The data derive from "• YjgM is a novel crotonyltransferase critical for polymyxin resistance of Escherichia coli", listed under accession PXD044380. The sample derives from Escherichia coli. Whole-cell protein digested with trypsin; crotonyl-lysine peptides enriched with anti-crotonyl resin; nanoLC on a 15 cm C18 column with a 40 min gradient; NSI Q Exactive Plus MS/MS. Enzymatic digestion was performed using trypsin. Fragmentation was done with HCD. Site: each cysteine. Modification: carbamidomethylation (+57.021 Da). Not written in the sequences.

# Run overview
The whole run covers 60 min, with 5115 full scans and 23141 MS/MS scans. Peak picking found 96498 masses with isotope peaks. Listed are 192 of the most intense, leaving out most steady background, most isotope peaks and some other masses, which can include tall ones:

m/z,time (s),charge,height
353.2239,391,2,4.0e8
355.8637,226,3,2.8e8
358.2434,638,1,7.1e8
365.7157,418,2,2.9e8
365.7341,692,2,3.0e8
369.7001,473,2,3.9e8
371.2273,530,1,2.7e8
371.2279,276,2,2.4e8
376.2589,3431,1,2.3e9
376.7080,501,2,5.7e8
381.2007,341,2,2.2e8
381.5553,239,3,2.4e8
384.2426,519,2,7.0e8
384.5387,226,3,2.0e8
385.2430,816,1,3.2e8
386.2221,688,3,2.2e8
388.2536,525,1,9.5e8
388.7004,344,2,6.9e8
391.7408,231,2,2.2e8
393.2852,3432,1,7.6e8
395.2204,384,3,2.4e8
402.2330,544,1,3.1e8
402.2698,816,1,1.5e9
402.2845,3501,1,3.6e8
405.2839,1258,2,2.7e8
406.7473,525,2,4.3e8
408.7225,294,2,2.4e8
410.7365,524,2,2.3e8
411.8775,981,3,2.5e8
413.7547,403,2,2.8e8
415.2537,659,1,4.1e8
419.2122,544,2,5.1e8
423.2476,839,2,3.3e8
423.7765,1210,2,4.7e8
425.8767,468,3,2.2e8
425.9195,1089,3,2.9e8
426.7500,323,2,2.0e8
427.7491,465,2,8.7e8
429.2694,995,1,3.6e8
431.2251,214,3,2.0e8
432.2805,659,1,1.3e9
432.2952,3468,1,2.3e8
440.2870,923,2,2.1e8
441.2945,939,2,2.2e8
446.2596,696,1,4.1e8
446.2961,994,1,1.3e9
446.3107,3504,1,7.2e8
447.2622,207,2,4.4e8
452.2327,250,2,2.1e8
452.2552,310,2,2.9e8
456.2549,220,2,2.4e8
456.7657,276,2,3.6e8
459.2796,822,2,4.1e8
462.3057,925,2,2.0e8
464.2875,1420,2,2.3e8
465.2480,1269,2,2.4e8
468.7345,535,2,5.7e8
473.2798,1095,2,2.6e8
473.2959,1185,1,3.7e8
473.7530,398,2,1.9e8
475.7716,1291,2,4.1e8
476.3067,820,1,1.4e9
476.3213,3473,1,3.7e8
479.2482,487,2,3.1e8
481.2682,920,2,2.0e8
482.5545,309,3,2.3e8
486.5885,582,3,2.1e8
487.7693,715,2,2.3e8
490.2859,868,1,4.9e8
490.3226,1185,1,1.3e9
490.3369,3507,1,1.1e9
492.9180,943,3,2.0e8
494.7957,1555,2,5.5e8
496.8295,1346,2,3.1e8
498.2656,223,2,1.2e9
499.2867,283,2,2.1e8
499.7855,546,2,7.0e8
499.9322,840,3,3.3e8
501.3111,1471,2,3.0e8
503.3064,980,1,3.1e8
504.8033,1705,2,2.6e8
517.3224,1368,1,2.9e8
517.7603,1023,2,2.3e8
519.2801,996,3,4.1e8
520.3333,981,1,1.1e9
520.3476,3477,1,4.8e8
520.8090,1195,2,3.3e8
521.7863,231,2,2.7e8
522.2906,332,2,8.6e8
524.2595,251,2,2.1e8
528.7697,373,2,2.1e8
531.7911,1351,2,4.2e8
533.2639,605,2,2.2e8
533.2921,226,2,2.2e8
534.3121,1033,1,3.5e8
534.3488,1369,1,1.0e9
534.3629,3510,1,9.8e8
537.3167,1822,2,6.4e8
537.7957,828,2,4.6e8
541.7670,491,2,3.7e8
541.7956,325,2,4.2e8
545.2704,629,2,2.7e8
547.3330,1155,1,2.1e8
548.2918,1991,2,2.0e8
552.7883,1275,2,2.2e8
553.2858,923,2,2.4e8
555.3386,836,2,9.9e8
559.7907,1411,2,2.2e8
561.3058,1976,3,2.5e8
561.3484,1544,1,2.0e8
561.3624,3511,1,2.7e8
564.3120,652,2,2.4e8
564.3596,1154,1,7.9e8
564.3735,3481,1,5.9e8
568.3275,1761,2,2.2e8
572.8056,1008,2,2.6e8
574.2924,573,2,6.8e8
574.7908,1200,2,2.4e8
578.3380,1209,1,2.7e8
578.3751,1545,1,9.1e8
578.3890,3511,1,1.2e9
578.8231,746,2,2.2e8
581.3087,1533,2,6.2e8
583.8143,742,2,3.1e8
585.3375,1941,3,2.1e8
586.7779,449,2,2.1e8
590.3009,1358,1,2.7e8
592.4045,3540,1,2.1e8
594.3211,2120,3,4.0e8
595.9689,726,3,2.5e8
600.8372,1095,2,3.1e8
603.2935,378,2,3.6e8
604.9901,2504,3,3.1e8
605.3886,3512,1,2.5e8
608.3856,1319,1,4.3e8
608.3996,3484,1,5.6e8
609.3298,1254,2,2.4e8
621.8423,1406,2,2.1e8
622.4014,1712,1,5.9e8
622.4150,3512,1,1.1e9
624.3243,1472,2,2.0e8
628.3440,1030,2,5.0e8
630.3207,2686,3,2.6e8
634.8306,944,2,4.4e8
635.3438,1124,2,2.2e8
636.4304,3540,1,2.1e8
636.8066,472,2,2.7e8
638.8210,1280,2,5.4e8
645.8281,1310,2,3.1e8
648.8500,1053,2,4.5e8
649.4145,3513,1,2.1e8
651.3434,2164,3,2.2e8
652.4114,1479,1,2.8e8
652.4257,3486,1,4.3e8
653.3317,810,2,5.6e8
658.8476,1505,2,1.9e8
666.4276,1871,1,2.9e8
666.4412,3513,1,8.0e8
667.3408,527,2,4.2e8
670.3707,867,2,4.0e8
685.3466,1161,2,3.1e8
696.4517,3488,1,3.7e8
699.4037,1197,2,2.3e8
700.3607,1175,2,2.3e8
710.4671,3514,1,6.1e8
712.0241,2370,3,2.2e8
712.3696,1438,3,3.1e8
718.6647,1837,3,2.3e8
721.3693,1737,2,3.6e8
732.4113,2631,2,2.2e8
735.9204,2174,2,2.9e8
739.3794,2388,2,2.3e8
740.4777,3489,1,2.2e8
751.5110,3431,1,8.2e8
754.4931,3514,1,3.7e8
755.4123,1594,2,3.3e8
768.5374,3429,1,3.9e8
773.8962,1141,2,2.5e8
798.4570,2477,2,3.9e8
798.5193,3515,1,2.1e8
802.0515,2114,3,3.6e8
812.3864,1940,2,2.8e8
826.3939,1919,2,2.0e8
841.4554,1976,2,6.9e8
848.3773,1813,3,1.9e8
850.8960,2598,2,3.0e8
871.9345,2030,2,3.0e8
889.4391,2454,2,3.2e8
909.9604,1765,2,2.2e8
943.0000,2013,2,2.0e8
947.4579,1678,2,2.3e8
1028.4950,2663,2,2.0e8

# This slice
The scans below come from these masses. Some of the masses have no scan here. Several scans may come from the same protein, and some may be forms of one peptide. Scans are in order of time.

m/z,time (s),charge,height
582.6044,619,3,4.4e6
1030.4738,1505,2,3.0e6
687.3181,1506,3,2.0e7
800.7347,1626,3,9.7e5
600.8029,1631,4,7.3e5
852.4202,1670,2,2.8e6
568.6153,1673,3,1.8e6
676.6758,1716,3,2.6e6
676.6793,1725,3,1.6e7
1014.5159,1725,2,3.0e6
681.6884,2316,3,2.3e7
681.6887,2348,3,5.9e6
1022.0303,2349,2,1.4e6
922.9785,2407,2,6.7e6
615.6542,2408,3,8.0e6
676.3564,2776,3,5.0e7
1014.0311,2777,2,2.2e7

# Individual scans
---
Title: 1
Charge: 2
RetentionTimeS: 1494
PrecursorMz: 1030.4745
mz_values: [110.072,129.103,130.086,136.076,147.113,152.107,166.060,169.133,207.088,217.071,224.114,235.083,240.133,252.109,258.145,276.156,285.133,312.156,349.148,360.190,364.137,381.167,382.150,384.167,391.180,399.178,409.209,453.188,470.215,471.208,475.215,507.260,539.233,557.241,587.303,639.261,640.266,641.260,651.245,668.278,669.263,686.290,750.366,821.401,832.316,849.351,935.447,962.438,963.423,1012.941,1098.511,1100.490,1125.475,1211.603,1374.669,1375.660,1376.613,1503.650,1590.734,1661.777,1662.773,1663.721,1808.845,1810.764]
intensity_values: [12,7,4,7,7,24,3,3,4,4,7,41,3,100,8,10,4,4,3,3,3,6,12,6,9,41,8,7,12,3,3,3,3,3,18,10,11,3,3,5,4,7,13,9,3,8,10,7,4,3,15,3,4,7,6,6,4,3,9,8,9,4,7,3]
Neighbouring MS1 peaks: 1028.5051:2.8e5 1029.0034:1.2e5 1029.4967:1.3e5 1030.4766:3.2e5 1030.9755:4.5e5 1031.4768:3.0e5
Candidate: NHFASEYIYNAYK(+68.03)DEK
Est. probability: 0.99
Peak labels:
  110.072 imm. H
  129.103 y1-H2O
  130.086 y1-NH3
  136.076 imm. Y
  147.113 y1
  224.114 a2
  235.083 b2-NH3
  252.109 b2
  258.145 y2-H2O
  276.156 y2
  285.133 internal HF
  312.156 internal K(+68.03)D
  349.148 internal YNA
  360.190 internal YK(+68.03)
  381.167 b3-H2O
  382.150 b3-NH3
  391.180 y3
  399.178 b3
  453.188 b4-NH3
  470.215 b4
  475.215 internal YK(+68.03)D
  539.233 b5-H2O
  557.241 b5
  587.303 y4
  668.278 b6-H2O
  669.263 b6-NH3
  686.290 b6
  750.366 y5
  821.401 y6
  849.351 b7
  935.447 y7
  962.438 b8
  1098.511 y8
  1211.603 y9
  1374.669 y10
  1590.734 y12
  1661.777 y13
  1662.773 y13 iso1
  1808.845 y14

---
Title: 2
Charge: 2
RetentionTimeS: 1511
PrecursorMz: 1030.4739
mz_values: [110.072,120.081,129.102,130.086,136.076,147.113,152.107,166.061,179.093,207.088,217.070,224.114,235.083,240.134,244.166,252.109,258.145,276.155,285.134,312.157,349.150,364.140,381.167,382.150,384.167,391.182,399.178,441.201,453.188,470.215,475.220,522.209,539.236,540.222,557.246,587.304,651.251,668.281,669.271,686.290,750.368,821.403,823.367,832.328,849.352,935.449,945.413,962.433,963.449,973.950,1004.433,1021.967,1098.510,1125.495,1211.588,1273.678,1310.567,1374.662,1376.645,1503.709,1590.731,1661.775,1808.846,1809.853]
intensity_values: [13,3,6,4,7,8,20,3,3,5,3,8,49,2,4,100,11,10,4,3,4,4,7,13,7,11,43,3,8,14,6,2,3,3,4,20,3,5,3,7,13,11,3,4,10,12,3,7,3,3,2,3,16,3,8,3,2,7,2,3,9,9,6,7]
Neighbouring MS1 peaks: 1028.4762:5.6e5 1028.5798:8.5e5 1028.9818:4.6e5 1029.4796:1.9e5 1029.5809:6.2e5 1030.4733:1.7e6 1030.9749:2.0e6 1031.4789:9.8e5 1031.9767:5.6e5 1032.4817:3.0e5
Same precursor as scan 1 and at about the same time. Recurring here: scan 1's y6, y7, y8, y9, y10, y12, y13 and y14.
Candidate: NHFASEYIYNAYK(+68.03)DEK
Est. probability: 0.99
Peak labels:
  110.072 imm. H
  120.081 imm. F
  129.102 y1-H2O
  130.086 y1-NH3
  136.076 imm. Y
  147.113 y1
  224.114 a2
  235.083 b2-NH3
  252.109 b2
  258.145 y2-H2O
  276.155 y2
  285.134 internal HF
  312.157 internal K(+68.03)D
  349.150 internal YNA
  381.167 b3-H2O
  382.150 b3-NH3
  391.182 y3
  399.178 b3
  441.201 internal K(+68.03)DE
  453.188 b4-NH3
  470.215 b4
  475.220 internal YK(+68.03)D
  539.236 b5-H2O
  540.222 b5-NH3
  557.246 b5
  587.304 y4
  668.281 b6-H2O
  686.290 b6
  750.368 y5
  821.403 y6
  832.328 b7-NH3
  849.352 b7
  935.449 y7
  945.413 b8-NH3
  962.433 b8
  1021.967 precursor-NH3++
  1098.510 y8
  1125.495 b9
  1211.588 y9
  1374.662 y10
  1503.709 y11
  1590.731 y12
  1661.775 y13
  1808.846 y14
  1809.853 y14 iso1

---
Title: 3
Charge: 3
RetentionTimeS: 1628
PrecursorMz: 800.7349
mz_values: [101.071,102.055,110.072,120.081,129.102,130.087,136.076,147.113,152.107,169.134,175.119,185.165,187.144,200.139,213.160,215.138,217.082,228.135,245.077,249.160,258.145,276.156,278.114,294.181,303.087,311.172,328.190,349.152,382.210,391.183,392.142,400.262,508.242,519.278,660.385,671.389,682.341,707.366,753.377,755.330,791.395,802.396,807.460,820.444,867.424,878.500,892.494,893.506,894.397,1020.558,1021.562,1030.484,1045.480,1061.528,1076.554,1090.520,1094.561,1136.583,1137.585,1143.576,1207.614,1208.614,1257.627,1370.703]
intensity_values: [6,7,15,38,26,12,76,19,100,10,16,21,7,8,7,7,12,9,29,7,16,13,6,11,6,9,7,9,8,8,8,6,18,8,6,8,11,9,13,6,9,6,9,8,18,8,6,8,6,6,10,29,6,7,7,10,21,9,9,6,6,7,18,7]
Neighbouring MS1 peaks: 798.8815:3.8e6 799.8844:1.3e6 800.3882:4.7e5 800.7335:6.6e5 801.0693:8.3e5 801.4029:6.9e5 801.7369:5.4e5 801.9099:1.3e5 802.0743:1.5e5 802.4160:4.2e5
Against scan 1, the neutral mass is about 340.25 Da heavier. Shared peaks include scan 1's y1, y2 and y3.
Candidate: VIK(+68.03)NHFASEYIYNAYKDEK
Est. probability: 0.99
Peak labels:
  102.055 imm. E
  110.072 imm. H
  120.081 imm. F
  129.102 y1-H2O
  130.087 y1-NH3
  136.076 imm. Y
  147.113 y1
  185.165 a2
  213.160 b2
  217.082 internal SE
  245.077 internal DE
  258.145 y2-H2O
  276.156 y2
  278.114 internal YN
  311.172 internal K(+68.03)N
  349.152 internal YNA
  391.183 y3
  519.278 y4
  660.385 b5
  682.341 y5
  753.377 y6
  807.460 b6
  867.424 y7
  878.500 b7
  1030.484 y8
  1076.554 b9-H2O
  1094.561 b9
  1143.576 y9
  1257.627 b10
  1370.703 b11

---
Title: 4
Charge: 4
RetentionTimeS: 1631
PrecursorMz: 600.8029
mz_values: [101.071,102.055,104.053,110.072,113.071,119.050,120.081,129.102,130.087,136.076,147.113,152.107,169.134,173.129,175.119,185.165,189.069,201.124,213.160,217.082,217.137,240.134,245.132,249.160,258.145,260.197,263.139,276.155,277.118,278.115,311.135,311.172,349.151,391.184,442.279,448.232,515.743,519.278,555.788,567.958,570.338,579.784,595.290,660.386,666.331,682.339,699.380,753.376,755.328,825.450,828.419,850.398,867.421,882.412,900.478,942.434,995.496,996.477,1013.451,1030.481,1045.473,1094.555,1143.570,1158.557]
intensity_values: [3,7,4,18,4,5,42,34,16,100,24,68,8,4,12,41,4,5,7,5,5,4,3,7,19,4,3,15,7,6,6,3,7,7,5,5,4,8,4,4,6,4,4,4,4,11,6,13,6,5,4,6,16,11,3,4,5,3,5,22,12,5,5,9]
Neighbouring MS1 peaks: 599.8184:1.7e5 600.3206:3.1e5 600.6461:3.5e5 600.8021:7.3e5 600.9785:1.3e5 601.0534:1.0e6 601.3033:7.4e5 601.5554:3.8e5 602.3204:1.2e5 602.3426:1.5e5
The same neutral mass as scan 3, at another charge and at about the same time. The peaks in common include scan 3's y2, y3, y4, y5, y6, y7, y8 and y9.
Candidate: VIK(+68.03)NHFASEYIYNAYKDEK
Est. probability: 0.99
Peak labels:
  102.055 imm. E
  110.072 imm. H
  120.081 imm. F
  129.102 y1-H2O
  130.087 y1-NH3
  136.076 imm. Y
  147.113 y1
  185.165 a2
  213.160 b2
  217.082 internal SE
  258.145 y2-H2O
  276.155 y2
  278.115 internal YN
  311.172 internal K(+68.03)N
  349.151 internal YNA
  391.184 y3
  448.232 internal K(+68.03)NH
  515.743 y8++
  519.278 y4
  660.386 b5
  682.339 y5
  753.376 y6
  850.398 y7-NH3
  867.421 y7
  996.477 y16++
  1013.451 y8-NH3
  1030.481 y8
  1094.555 b9
  1143.570 y9

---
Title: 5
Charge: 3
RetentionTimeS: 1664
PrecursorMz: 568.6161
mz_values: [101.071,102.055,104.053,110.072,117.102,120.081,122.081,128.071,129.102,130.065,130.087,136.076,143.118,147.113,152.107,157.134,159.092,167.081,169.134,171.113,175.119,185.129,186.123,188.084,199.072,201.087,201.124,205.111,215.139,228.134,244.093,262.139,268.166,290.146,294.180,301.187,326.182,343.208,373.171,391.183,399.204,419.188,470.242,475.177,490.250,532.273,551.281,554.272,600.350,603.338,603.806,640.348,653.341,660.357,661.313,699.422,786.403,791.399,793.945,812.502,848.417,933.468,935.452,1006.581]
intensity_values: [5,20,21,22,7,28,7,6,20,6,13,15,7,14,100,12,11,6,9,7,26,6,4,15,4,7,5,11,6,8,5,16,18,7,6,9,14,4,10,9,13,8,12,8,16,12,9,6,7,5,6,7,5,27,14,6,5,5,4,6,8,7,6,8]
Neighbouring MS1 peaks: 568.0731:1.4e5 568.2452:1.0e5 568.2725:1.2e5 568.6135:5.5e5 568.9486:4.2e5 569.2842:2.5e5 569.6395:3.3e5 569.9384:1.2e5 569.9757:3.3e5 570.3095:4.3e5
Candidate: AK(+68.03)MAVAESGMGIVEDK
Est. probability: 0.90
Peak labels:
  102.055 imm. E
  104.053 imm. M
  129.102 y1-H2O
  130.087 y1-NH3
  147.113 y1
  262.139 y2
  268.166 b2
  373.171 y3-H2O
  391.183 y3
  399.204 b3
  470.242 b4
  490.250 y4
  603.338 y5
  640.348 b6
  660.357 y6
  791.399 y7
  848.417 y8
  935.452 y9

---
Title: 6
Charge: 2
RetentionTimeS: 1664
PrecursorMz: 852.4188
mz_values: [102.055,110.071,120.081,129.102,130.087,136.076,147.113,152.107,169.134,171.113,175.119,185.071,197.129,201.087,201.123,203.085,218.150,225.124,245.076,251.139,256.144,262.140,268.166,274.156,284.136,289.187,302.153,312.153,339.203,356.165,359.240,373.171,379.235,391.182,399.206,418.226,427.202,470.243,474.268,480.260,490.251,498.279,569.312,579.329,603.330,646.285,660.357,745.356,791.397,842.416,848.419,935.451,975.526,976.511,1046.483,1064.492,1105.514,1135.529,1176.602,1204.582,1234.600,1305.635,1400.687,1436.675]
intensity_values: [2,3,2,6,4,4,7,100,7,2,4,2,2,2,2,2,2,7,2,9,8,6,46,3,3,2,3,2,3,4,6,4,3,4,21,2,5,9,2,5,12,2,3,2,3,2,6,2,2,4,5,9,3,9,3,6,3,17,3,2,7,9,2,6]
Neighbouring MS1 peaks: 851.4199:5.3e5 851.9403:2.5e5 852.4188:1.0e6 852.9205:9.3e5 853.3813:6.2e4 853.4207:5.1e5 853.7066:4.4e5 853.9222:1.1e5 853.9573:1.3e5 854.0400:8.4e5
The same neutral mass as scan 5, at another charge and at about the same time. Recurring here: scan 5's y2, y3, y4, y5, y6, y7, y8 and y9.
Candidate: AK(+68.03)MAVAESGMGIVEDK
Est. probability: 0.90
Peak labels:
  102.055 imm. E
  129.102 y1-H2O
  130.087 y1-NH3
  147.113 y1
  171.113 internal AV
  201.087 internal AE
  203.085 internal MA
  245.076 internal ED
  251.139 b2-NH3
  262.140 y2
  268.166 b2
  302.153 internal MAV
  373.171 y3-H2O
  391.182 y3
  399.206 b3
  470.243 b4
  490.251 y4
  569.312 b5
  603.330 y5
  660.357 y6
  791.397 y7
  848.419 y8
  935.451 y9
  1046.483 y10-H2O
  1064.492 y10
  1135.529 y11
  1234.600 y12
  1305.635 y13
  1436.675 y14

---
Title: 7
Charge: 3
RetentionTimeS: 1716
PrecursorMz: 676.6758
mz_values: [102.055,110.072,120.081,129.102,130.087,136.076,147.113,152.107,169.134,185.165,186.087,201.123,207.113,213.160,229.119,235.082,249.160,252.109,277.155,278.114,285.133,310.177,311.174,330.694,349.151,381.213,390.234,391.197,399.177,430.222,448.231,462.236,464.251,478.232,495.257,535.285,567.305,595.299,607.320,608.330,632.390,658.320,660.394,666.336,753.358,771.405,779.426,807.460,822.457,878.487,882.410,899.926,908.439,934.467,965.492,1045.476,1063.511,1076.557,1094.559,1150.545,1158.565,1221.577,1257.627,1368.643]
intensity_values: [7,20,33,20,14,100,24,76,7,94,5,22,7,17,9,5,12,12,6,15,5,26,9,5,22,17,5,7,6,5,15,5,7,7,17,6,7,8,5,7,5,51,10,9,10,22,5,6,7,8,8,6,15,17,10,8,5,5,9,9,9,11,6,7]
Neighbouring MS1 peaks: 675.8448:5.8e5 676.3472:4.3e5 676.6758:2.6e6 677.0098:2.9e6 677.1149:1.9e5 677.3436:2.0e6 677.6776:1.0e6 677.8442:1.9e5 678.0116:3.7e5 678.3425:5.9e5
Against scan 4, the neutral mass is about 372.18 Da lighter. Recurring here: scan 4's b2, b9 and y1. Moved by the same mass: scan 4's y7 to 495.257 (y4 here), y8 to 658.320 (y5 here), y9 to 771.405 (y6 here).
Candidate: VIK(+68.03)NHFASEYIYNAYK
Est. probability: 0.90
Peak labels:
  102.055 imm. E
  110.072 imm. H
  120.081 imm. F
  129.102 y1-H2O
  130.087 y1-NH3
  136.076 imm. Y
  147.113 y1
  185.165 a2
  186.087 internal NA
  213.160 b2
  249.160 internal YI-CO
  252.109 internal NH
  277.155 internal YI
  278.114 internal YN
  285.133 internal HF
  310.177 y2
  311.174 internal K(+68.03)N
  330.694 b5++
  349.151 internal YNA
  381.213 y3
  391.197 internal IYN
  399.177 internal NHF
  448.231 internal K(+68.03)NH
  462.236 internal IYNA
  478.232 y4-NH3
  495.257 y4
  595.299 internal K(+68.03)NHF
  658.320 y5
  753.358 y12++
  771.405 y6
  878.487 b7
  899.926 y14-NH3++
  908.439 y14++
  934.467 y7
  1063.511 y8
  1076.557 b9-H2O
  1094.559 b9
  1150.545 y9
  1221.577 y10
  1257.627 b10
  1368.643 y11

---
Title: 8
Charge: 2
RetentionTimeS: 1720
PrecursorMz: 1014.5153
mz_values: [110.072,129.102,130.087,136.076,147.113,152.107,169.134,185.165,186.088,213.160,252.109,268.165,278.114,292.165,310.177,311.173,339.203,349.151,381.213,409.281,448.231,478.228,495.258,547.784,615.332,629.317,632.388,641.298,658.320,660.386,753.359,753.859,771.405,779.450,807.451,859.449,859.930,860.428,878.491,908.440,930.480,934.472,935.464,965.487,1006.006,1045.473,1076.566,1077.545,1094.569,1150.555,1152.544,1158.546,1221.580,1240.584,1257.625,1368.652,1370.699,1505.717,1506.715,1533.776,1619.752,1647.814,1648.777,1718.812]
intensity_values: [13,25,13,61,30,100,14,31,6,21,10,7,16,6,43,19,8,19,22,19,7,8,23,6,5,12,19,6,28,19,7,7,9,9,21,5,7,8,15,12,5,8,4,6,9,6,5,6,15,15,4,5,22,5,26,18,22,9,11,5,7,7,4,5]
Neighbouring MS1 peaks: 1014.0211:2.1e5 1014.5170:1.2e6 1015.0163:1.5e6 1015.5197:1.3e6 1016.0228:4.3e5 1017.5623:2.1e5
The same neutral mass as scan 7, in a different charge state and at about the same time. The peaks in common include scan 7's y5, y6, y7, y9, y10, y11, y12++ and y14++.
Candidate: VIK(+68.03)NHFASEYIYNAYK
Est. probability: 0.99
Peak labels:
  110.072 imm. H
  129.102 y1-H2O
  130.087 y1-NH3
  136.076 imm. Y
  147.113 y1
  185.165 a2
  186.088 internal NA
  213.160 b2
  252.109 internal NH
  278.114 internal YN
  292.165 y2-H2O
  310.177 y2
  311.173 internal K(+68.03)N
  349.151 internal YNA
  381.213 y3
  409.281 b3
  448.231 internal K(+68.03)NH
  478.228 y4-NH3
  495.258 y4
  547.784 b9++
  629.317 b10++
  632.388 a5
  641.298 y5-NH3
  658.320 y5
  660.386 b5
  753.359 y12++
  753.859 y12++ iso1
  771.405 y6
  807.451 b6
  859.930 b14++
  860.428 b14++ iso1
  878.491 b7
  908.440 y14++
  934.472 y7
  1006.006 precursor-NH3++
  1076.566 b9-H2O
  1077.545 b9-NH3
  1094.569 b9
  1150.555 y9
  1221.580 y10
  1257.625 b10
  1368.652 y11
  1370.699 b11
  1505.717 y12
  1506.715 y12 iso1
  1533.776 b12
  1619.752 y13
  1647.814 b13

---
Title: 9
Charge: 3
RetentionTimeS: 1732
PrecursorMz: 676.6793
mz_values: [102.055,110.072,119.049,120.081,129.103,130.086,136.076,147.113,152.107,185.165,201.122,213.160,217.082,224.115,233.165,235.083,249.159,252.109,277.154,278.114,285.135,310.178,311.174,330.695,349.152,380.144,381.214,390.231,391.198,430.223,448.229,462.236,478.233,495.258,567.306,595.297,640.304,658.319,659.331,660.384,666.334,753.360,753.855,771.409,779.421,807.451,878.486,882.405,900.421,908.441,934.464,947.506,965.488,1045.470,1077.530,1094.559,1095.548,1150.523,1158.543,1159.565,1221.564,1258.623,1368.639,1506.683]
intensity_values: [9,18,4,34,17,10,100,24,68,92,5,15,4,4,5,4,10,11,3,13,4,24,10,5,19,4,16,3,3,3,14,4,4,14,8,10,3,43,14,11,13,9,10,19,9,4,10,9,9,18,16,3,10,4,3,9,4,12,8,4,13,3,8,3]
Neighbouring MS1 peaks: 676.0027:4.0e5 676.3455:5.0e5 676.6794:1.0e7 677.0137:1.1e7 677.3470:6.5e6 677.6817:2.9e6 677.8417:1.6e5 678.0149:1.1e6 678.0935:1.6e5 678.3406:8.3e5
Same neutral mass as scan 8, in a different charge state and at about the same time. Recurring here: that scan's y4, y5, y6, y7, y10, y11, y12++ and y14++.
Candidate: VIK(+68.03)NHFASEYIYNAYK
Est. probability: 0.99
Peak labels:
  102.055 imm. E
  110.072 imm. H
  120.081 imm. F
  129.103 y1-H2O
  130.086 y1-NH3
  136.076 imm. Y
  147.113 y1
  185.165 a2
  213.160 b2
  217.082 internal SE
  224.115 internal NH-CO
  249.159 internal YI-CO
  252.109 internal NH
  277.154 internal YI
  278.114 internal YN
  285.135 internal HF
  310.178 y2
  330.695 b5++
  349.152 internal YNA
  380.144 internal SEY
  381.214 y3
  391.198 internal IYN
  448.229 internal K(+68.03)NH
  462.236 internal IYNA
  478.233 y4-NH3
  495.258 y4
  595.297 internal K(+68.03)NHF
  658.319 y5
  660.384 b5
  753.360 y12++
  771.409 y6
  807.451 b6
  878.486 b7
  908.441 y14++
  934.464 y7
  947.506 b8-H2O
  1077.530 b9-NH3
  1094.559 b9
  1150.523 y9
  1221.564 y10
  1368.639 y11

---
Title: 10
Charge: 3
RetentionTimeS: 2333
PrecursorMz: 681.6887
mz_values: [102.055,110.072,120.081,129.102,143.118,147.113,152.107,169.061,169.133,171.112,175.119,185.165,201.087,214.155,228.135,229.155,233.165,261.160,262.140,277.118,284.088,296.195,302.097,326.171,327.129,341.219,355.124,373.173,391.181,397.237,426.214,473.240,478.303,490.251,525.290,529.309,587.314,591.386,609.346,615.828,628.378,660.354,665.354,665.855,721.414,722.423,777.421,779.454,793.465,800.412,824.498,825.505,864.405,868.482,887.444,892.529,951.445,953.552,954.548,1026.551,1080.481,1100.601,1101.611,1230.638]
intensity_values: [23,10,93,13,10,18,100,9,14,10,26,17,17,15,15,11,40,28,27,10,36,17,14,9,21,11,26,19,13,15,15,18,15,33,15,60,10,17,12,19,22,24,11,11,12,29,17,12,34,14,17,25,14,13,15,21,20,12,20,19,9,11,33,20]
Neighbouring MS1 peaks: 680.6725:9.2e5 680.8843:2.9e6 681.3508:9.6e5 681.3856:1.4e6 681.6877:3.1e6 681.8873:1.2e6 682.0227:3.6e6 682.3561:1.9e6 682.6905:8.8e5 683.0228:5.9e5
Against scan 5, this peptide measures about 339.22 Da heavier. The peaks in common include that scan's y1, y2, y3, y4 and y6.
Candidate: IPLAK(+68.03)MAVAESGM(+15.99)GIVEDK
Est. probability: 0.99
Peak labels:
  102.055 imm. E
  129.102 y1-H2O
  147.113 y1
  262.140 y2
  296.195 b5++
  373.173 y3-H2O
  391.181 y3
  397.237 b7++
  478.303 internal PLAK(+68.03)
  490.251 y4
  591.386 b5
  609.346 internal PLAK(+68.03)M
  660.354 y6
  722.423 b6
  777.421 b15++
  793.465 b7
  800.412 y8-CH4SO
  864.405 y8
  887.444 y9-CH4SO
  892.529 b8
  951.445 y9
  1080.481 y10

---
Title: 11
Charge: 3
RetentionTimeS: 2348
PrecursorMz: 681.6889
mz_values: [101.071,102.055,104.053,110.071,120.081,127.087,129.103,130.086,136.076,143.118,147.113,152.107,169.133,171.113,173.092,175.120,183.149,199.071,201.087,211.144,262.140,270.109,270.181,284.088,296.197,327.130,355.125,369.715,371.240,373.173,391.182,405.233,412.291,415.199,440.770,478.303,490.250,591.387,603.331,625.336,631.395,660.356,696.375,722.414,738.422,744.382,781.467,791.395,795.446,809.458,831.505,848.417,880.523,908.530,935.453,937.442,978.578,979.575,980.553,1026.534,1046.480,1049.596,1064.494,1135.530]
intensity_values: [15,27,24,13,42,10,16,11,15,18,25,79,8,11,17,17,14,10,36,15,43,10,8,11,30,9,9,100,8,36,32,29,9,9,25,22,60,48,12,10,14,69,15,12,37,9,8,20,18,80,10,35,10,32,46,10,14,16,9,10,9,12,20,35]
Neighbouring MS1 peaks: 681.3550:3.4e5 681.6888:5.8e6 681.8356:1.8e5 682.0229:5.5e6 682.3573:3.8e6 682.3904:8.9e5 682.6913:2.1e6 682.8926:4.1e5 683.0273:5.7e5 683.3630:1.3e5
The same precursor as scan 10 and at about the same time. A modification may sit on another residue here, which would move the fragments between the two sites. Recurring here: that scan's b5, b5++, y1, y2, y3, y4 and y6.
Candidate: IPLAK(+68.03)M(+15.99)AVAESGMGIVEDK
Est. probability: 0.98
Peak labels:
  102.055 imm. E
  104.053 imm. M
  129.103 y1-H2O
  130.086 y1-NH3
  143.118 internal AV-CO
  147.113 y1
  171.113 internal AV
  173.092 internal AE-CO
  183.149 a2
  201.087 internal AE
  211.144 b2
  262.140 y2
  270.181 internal GIV
  296.197 b5++
  369.715 b6++
  373.173 y3-H2O
  391.182 y3
  405.233 b7++
  415.199 internal AK(+68.03)M(+15.99)
  478.303 internal PLAK(+68.03)
  490.250 y4
  591.387 b5
  603.331 y5
  625.336 internal PLAK(+68.03)M(+15.99)
  660.356 y6
  696.375 internal PLAK(+68.03)M(+15.99)A
  738.422 b6
  781.467 a7
  791.395 y7
  809.458 b7
  848.417 y8
  908.530 b8
  935.453 y9
  1046.480 y10-H2O
  1064.494 y10
  1135.530 y11

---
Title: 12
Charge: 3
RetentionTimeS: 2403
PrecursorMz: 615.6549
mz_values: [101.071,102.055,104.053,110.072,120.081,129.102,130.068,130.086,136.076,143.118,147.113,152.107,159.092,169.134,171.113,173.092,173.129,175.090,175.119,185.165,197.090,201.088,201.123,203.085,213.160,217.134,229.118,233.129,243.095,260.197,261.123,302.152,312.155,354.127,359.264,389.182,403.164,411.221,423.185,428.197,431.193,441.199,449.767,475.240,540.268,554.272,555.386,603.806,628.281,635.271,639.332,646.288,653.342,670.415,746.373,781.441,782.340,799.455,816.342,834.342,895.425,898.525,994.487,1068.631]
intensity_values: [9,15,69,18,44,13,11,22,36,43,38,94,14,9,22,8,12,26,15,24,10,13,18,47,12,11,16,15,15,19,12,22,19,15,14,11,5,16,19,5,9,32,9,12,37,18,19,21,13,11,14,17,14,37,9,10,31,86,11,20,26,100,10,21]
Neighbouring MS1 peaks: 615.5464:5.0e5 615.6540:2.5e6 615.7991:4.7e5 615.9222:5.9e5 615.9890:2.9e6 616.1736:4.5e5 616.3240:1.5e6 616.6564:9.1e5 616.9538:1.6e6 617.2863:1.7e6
Candidate: MAVAESGMGIVEDK(+68.03)VIK
Est. probability: 0.99
Peak labels:
  102.055 imm. E
  104.053 imm. M
  129.102 y1-H2O
  130.086 y1-NH3
  143.118 internal AV-CO
  147.113 y1
  171.113 internal AV
  173.092 internal AE-CO
  175.090 a2
  185.165 internal IV-CO
  201.088 internal AE
  201.123 internal VE-CO
  203.085 b2
  213.160 internal IV
  229.118 internal VE
  260.197 y2
  302.152 b3
  312.155 internal DK(+68.03)
  359.264 y3
  411.221 internal DK(+68.03)V
  423.185 internal EDK(+68.03)-H2O
  441.199 internal EDK(+68.03)
  449.767 y7++
  540.268 internal VEDK(+68.03)
  555.386 y4
  628.281 b7-H2O
  646.288 b7
  670.415 y5
  781.441 y6-H2O
  799.455 y6
  816.342 b9-H2O
  834.342 b9
  898.525 y7
  1068.631 y9

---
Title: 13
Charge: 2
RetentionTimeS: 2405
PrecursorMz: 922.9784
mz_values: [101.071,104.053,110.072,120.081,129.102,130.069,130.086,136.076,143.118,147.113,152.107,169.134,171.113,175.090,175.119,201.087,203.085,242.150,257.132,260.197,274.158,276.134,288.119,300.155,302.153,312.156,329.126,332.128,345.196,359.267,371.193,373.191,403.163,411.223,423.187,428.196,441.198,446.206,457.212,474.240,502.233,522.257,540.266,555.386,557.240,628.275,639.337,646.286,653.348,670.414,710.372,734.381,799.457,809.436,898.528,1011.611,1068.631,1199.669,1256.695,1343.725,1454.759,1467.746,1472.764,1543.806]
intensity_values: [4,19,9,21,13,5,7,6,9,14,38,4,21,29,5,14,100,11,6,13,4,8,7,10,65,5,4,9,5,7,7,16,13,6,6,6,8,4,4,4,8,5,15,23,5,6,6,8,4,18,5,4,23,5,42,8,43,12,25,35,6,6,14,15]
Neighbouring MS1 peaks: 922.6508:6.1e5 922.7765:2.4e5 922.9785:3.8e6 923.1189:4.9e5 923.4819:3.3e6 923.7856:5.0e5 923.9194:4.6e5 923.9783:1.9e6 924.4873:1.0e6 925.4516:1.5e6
The same neutral mass as scan 12, at another charge and at about the same time. Shared peaks include that scan's y1, y2, y3, y4, y5, y6, y7 and y9.
Candidate: MAVAESGMGIVEDK(+68.03)VIK
Est. probability: 0.99
Peak labels:
  104.053 imm. M
  129.102 y1-H2O
  130.086 y1-NH3
  143.118 internal AV-CO
  147.113 y1
  171.113 internal AV
  175.090 a2
  201.087 internal AE
  203.085 b2
  242.150 internal AVA
  260.197 y2
  274.158 a3
  288.119 internal AES
  300.155 internal VAE
  302.153 b3
  312.156 internal DK(+68.03)
  345.196 a4
  359.267 y3
  371.193 internal AVAE
  373.191 b4
  411.223 internal DK(+68.03)V
  423.187 internal EDK(+68.03)-H2O
  441.198 internal EDK(+68.03)
  474.240 a5
  502.233 b5
  540.266 internal VEDK(+68.03)
  555.386 y4
  628.275 b7-H2O
  646.286 b7
  670.414 y5
  799.457 y6
  898.528 y7
  1011.611 y8
  1068.631 y9
  1199.669 y10
  1256.695 y11
  1343.725 y12
  1454.759 y13-H2O
  1472.764 y13
  1543.806 y14

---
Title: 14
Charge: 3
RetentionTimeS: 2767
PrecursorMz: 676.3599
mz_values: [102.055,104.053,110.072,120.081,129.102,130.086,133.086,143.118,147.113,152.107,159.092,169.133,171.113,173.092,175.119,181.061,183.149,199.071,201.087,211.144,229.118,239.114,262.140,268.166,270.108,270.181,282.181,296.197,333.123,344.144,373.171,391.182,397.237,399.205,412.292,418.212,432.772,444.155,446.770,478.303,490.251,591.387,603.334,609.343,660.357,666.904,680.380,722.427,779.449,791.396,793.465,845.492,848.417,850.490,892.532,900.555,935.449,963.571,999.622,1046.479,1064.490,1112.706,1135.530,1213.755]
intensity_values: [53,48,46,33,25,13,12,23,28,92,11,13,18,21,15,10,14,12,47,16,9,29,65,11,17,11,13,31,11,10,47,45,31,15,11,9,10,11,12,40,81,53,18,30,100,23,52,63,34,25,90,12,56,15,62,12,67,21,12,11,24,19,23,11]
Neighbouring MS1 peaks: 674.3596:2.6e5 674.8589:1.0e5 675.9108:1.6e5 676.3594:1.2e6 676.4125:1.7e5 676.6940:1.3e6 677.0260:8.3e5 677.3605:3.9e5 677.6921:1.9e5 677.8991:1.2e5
Compared with scan 10, this peptide measures about 15.99 Da lighter. Shared peaks include scan 10's b7, b7++, b8, y1, y2, y3, y4 and y6. Moved by the same mass: that scan's y8 to 848.417, y9 to 935.449, y10 to 1064.490.
Candidate: IPLAK(+68.03)MAVAESGMGIVEDK
Est. probability: 0.98
Peak labels:
  102.055 imm. E
  104.053 imm. M
  129.102 y1-H2O
  130.086 y1-NH3
  143.118 internal AV-CO
  147.113 y1
  171.113 internal AV
  173.092 internal AE-CO
  183.149 a2
  201.087 internal AE
  211.144 b2
  229.118 internal VE
  262.140 y2
  268.166 internal AK(+68.03)
  270.181 internal GIV
  282.181 internal PLA
  296.197 b5++
  333.123 internal SGMG
  344.144 internal VED
  373.171 y3-H2O
  391.182 y3
  397.237 b7++
  399.205 internal AK(+68.03)M
  446.770 b8++
  478.303 internal PLAK(+68.03)
  490.251 y4
  591.387 b5
  603.334 y5
  609.343 internal PLAK(+68.03)M
  660.357 y6
  680.380 internal PLAK(+68.03)MA
  722.427 b6
  791.396 y7
  793.465 b7
  848.417 y8
  892.532 b8
  935.449 y9
  963.571 b9
  1046.479 y10-H2O
  1064.490 y10
  1135.530 y11

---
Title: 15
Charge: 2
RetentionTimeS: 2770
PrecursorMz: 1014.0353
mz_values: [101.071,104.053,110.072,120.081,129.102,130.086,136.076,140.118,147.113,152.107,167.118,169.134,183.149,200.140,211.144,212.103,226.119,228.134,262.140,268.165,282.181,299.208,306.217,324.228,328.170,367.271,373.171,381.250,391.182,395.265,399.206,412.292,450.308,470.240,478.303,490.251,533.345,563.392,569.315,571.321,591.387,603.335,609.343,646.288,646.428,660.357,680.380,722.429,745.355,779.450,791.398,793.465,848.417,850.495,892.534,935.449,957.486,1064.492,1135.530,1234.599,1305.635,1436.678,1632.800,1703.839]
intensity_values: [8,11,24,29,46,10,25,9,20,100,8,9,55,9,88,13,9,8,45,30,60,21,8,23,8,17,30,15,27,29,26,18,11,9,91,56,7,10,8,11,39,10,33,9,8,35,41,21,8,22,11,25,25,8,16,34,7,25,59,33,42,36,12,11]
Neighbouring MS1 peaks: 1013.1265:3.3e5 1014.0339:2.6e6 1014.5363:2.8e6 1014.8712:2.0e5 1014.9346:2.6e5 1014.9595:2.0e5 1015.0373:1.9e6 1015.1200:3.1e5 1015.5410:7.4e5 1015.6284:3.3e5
The same neutral mass as scan 14, at another charge and at about the same time. Shared peaks include that scan's y4, y5, y6, y7, y8, y9, y10 and y11.
Candidate: IPLAK(+68.03)MAVAESGMGIVEDK
Est. probability: 0.99
Peak labels:
  104.053 imm. M
  129.102 y1-H2O
  130.086 y1-NH3
  147.113 y1
  183.149 a2
  211.144 b2
  262.140 y2
  268.165 internal AK(+68.03)
  282.181 internal PLA
  306.217 b3-H2O
  324.228 b3
  328.170 internal K(+68.03)M
  367.271 a4
  373.171 y3-H2O
  381.250 internal LAK(+68.03)
  391.182 y3
  395.265 b4
  399.206 internal AK(+68.03)M
  470.240 internal AK(+68.03)MA
  478.303 internal PLAK(+68.03)
  490.251 y4
  563.392 a5
  591.387 b5
  603.335 y5
  609.343 internal PLAK(+68.03)M
  660.357 y6
  680.380 internal PLAK(+68.03)MA
  722.429 b6
  791.398 y7
  793.465 b7
  848.417 y8
  892.534 b8
  935.449 y9
  957.486 y18++
  1064.492 y10
  1135.530 y11
  1234.599 y12
  1305.635 y13
  1436.678 y14
  1632.800 y15
  1703.839 y16

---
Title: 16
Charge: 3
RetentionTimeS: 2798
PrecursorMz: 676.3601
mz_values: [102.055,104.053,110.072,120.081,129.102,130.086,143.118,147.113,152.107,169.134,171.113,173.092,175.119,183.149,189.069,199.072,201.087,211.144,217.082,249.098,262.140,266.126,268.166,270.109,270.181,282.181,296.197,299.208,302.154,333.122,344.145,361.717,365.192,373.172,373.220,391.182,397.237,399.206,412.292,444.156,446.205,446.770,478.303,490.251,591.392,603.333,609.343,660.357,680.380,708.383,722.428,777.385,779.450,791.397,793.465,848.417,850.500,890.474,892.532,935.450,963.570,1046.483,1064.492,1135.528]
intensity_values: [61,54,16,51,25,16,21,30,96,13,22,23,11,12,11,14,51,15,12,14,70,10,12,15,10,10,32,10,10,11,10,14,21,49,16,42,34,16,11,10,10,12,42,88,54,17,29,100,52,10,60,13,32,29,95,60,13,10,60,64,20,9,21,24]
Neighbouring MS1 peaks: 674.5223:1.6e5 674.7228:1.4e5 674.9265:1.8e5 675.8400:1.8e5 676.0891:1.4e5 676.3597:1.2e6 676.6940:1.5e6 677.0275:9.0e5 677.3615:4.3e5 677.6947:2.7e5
Same precursor as scan 14. Recurring here: scan 14's y4, y5, y6, y7, y8, y9, y10 and y11.
Candidate: IPLAK(+68.03)MAVAESGMGIVEDK
Est. probability: 0.98
Peak labels:
  102.055 imm. E
  104.053 imm. M
  129.102 y1-H2O
  130.086 y1-NH3
  143.118 internal AV-CO
  147.113 y1
  171.113 internal AV
  173.092 internal AE-CO
  183.149 a2
  189.069 internal GM
  199.072 internal ES-H2O
  201.087 internal AE
  211.144 b2
  217.082 internal ES
  262.140 y2
  268.166 internal AK(+68.03)
  270.181 internal GIV
  282.181 internal PLA
  296.197 b5++
  302.154 internal MAV
  333.122 internal SGMG
  344.145 internal VED
  361.717 b6++
  373.172 y3-H2O
  391.182 y3
  397.237 b7++
  399.206 internal AK(+68.03)M
  446.770 b8++
  478.303 internal PLAK(+68.03)
  490.251 y4
  591.392 b5
  603.333 y5
  609.343 internal PLAK(+68.03)M
  660.357 y6
  680.380 internal PLAK(+68.03)MA
  722.428 b6
  791.397 y7
  793.465 b7
  848.417 y8
  892.532 b8
  935.450 y9
  963.570 b9
  1046.483 y10-H2O
  1064.492 y10
  1135.528 y11

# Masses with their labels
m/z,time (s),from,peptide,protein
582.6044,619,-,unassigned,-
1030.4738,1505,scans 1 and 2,NHFASEYIYNAYK(+68.03)DEK,adhE
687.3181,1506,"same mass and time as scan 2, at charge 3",NHFASEYIYNAYK(+68.03)DEK,adhE
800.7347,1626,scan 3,VIK(+68.03)NHFASEYIYNAYKDEK,adhE
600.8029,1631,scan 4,VIK(+68.03)NHFASEYIYNAYKDEK,adhE
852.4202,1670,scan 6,AK(+68.03)MAVAESGMGIVEDK,adhE
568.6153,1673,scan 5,AK(+68.03)MAVAESGMGIVEDK,adhE
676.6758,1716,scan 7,VIK(+68.03)NHFASEYIYNAYK,adhE
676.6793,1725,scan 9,VIK(+68.03)NHFASEYIYNAYK,adhE
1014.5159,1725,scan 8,VIK(+68.03)NHFASEYIYNAYK,adhE
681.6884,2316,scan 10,IPLAK(+68.03)MAVAESGM(+15.99)GIVEDK,adhE
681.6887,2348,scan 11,IPLAK(+68.03)M(+15.99)AVAESGMGIVEDK,adhE
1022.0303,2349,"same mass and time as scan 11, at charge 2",IPLAK(+68.03)M(+15.99)AVAESGMGIVEDK,adhE
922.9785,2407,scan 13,MAVAESGMGIVEDK(+68.03)VIK,adhE
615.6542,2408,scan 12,MAVAESGMGIVEDK(+68.03)VIK,adhE
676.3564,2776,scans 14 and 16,IPLAK(+68.03)MAVAESGMGIVEDK,adhE
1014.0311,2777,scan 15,IPLAK(+68.03)MAVAESGMGIVEDK,adhE

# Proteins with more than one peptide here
- Scans 1, 2, 3, 4, 5, 6, 7, 8, 9, 10, 11, 12, 13, 14, 15 and 16: 6 peptides of Bifunctional aldehyde-alcohol dehydrogenase AdhE (adhE, P0A9Q8). These scans cover residues 47-84 of its 891 residues.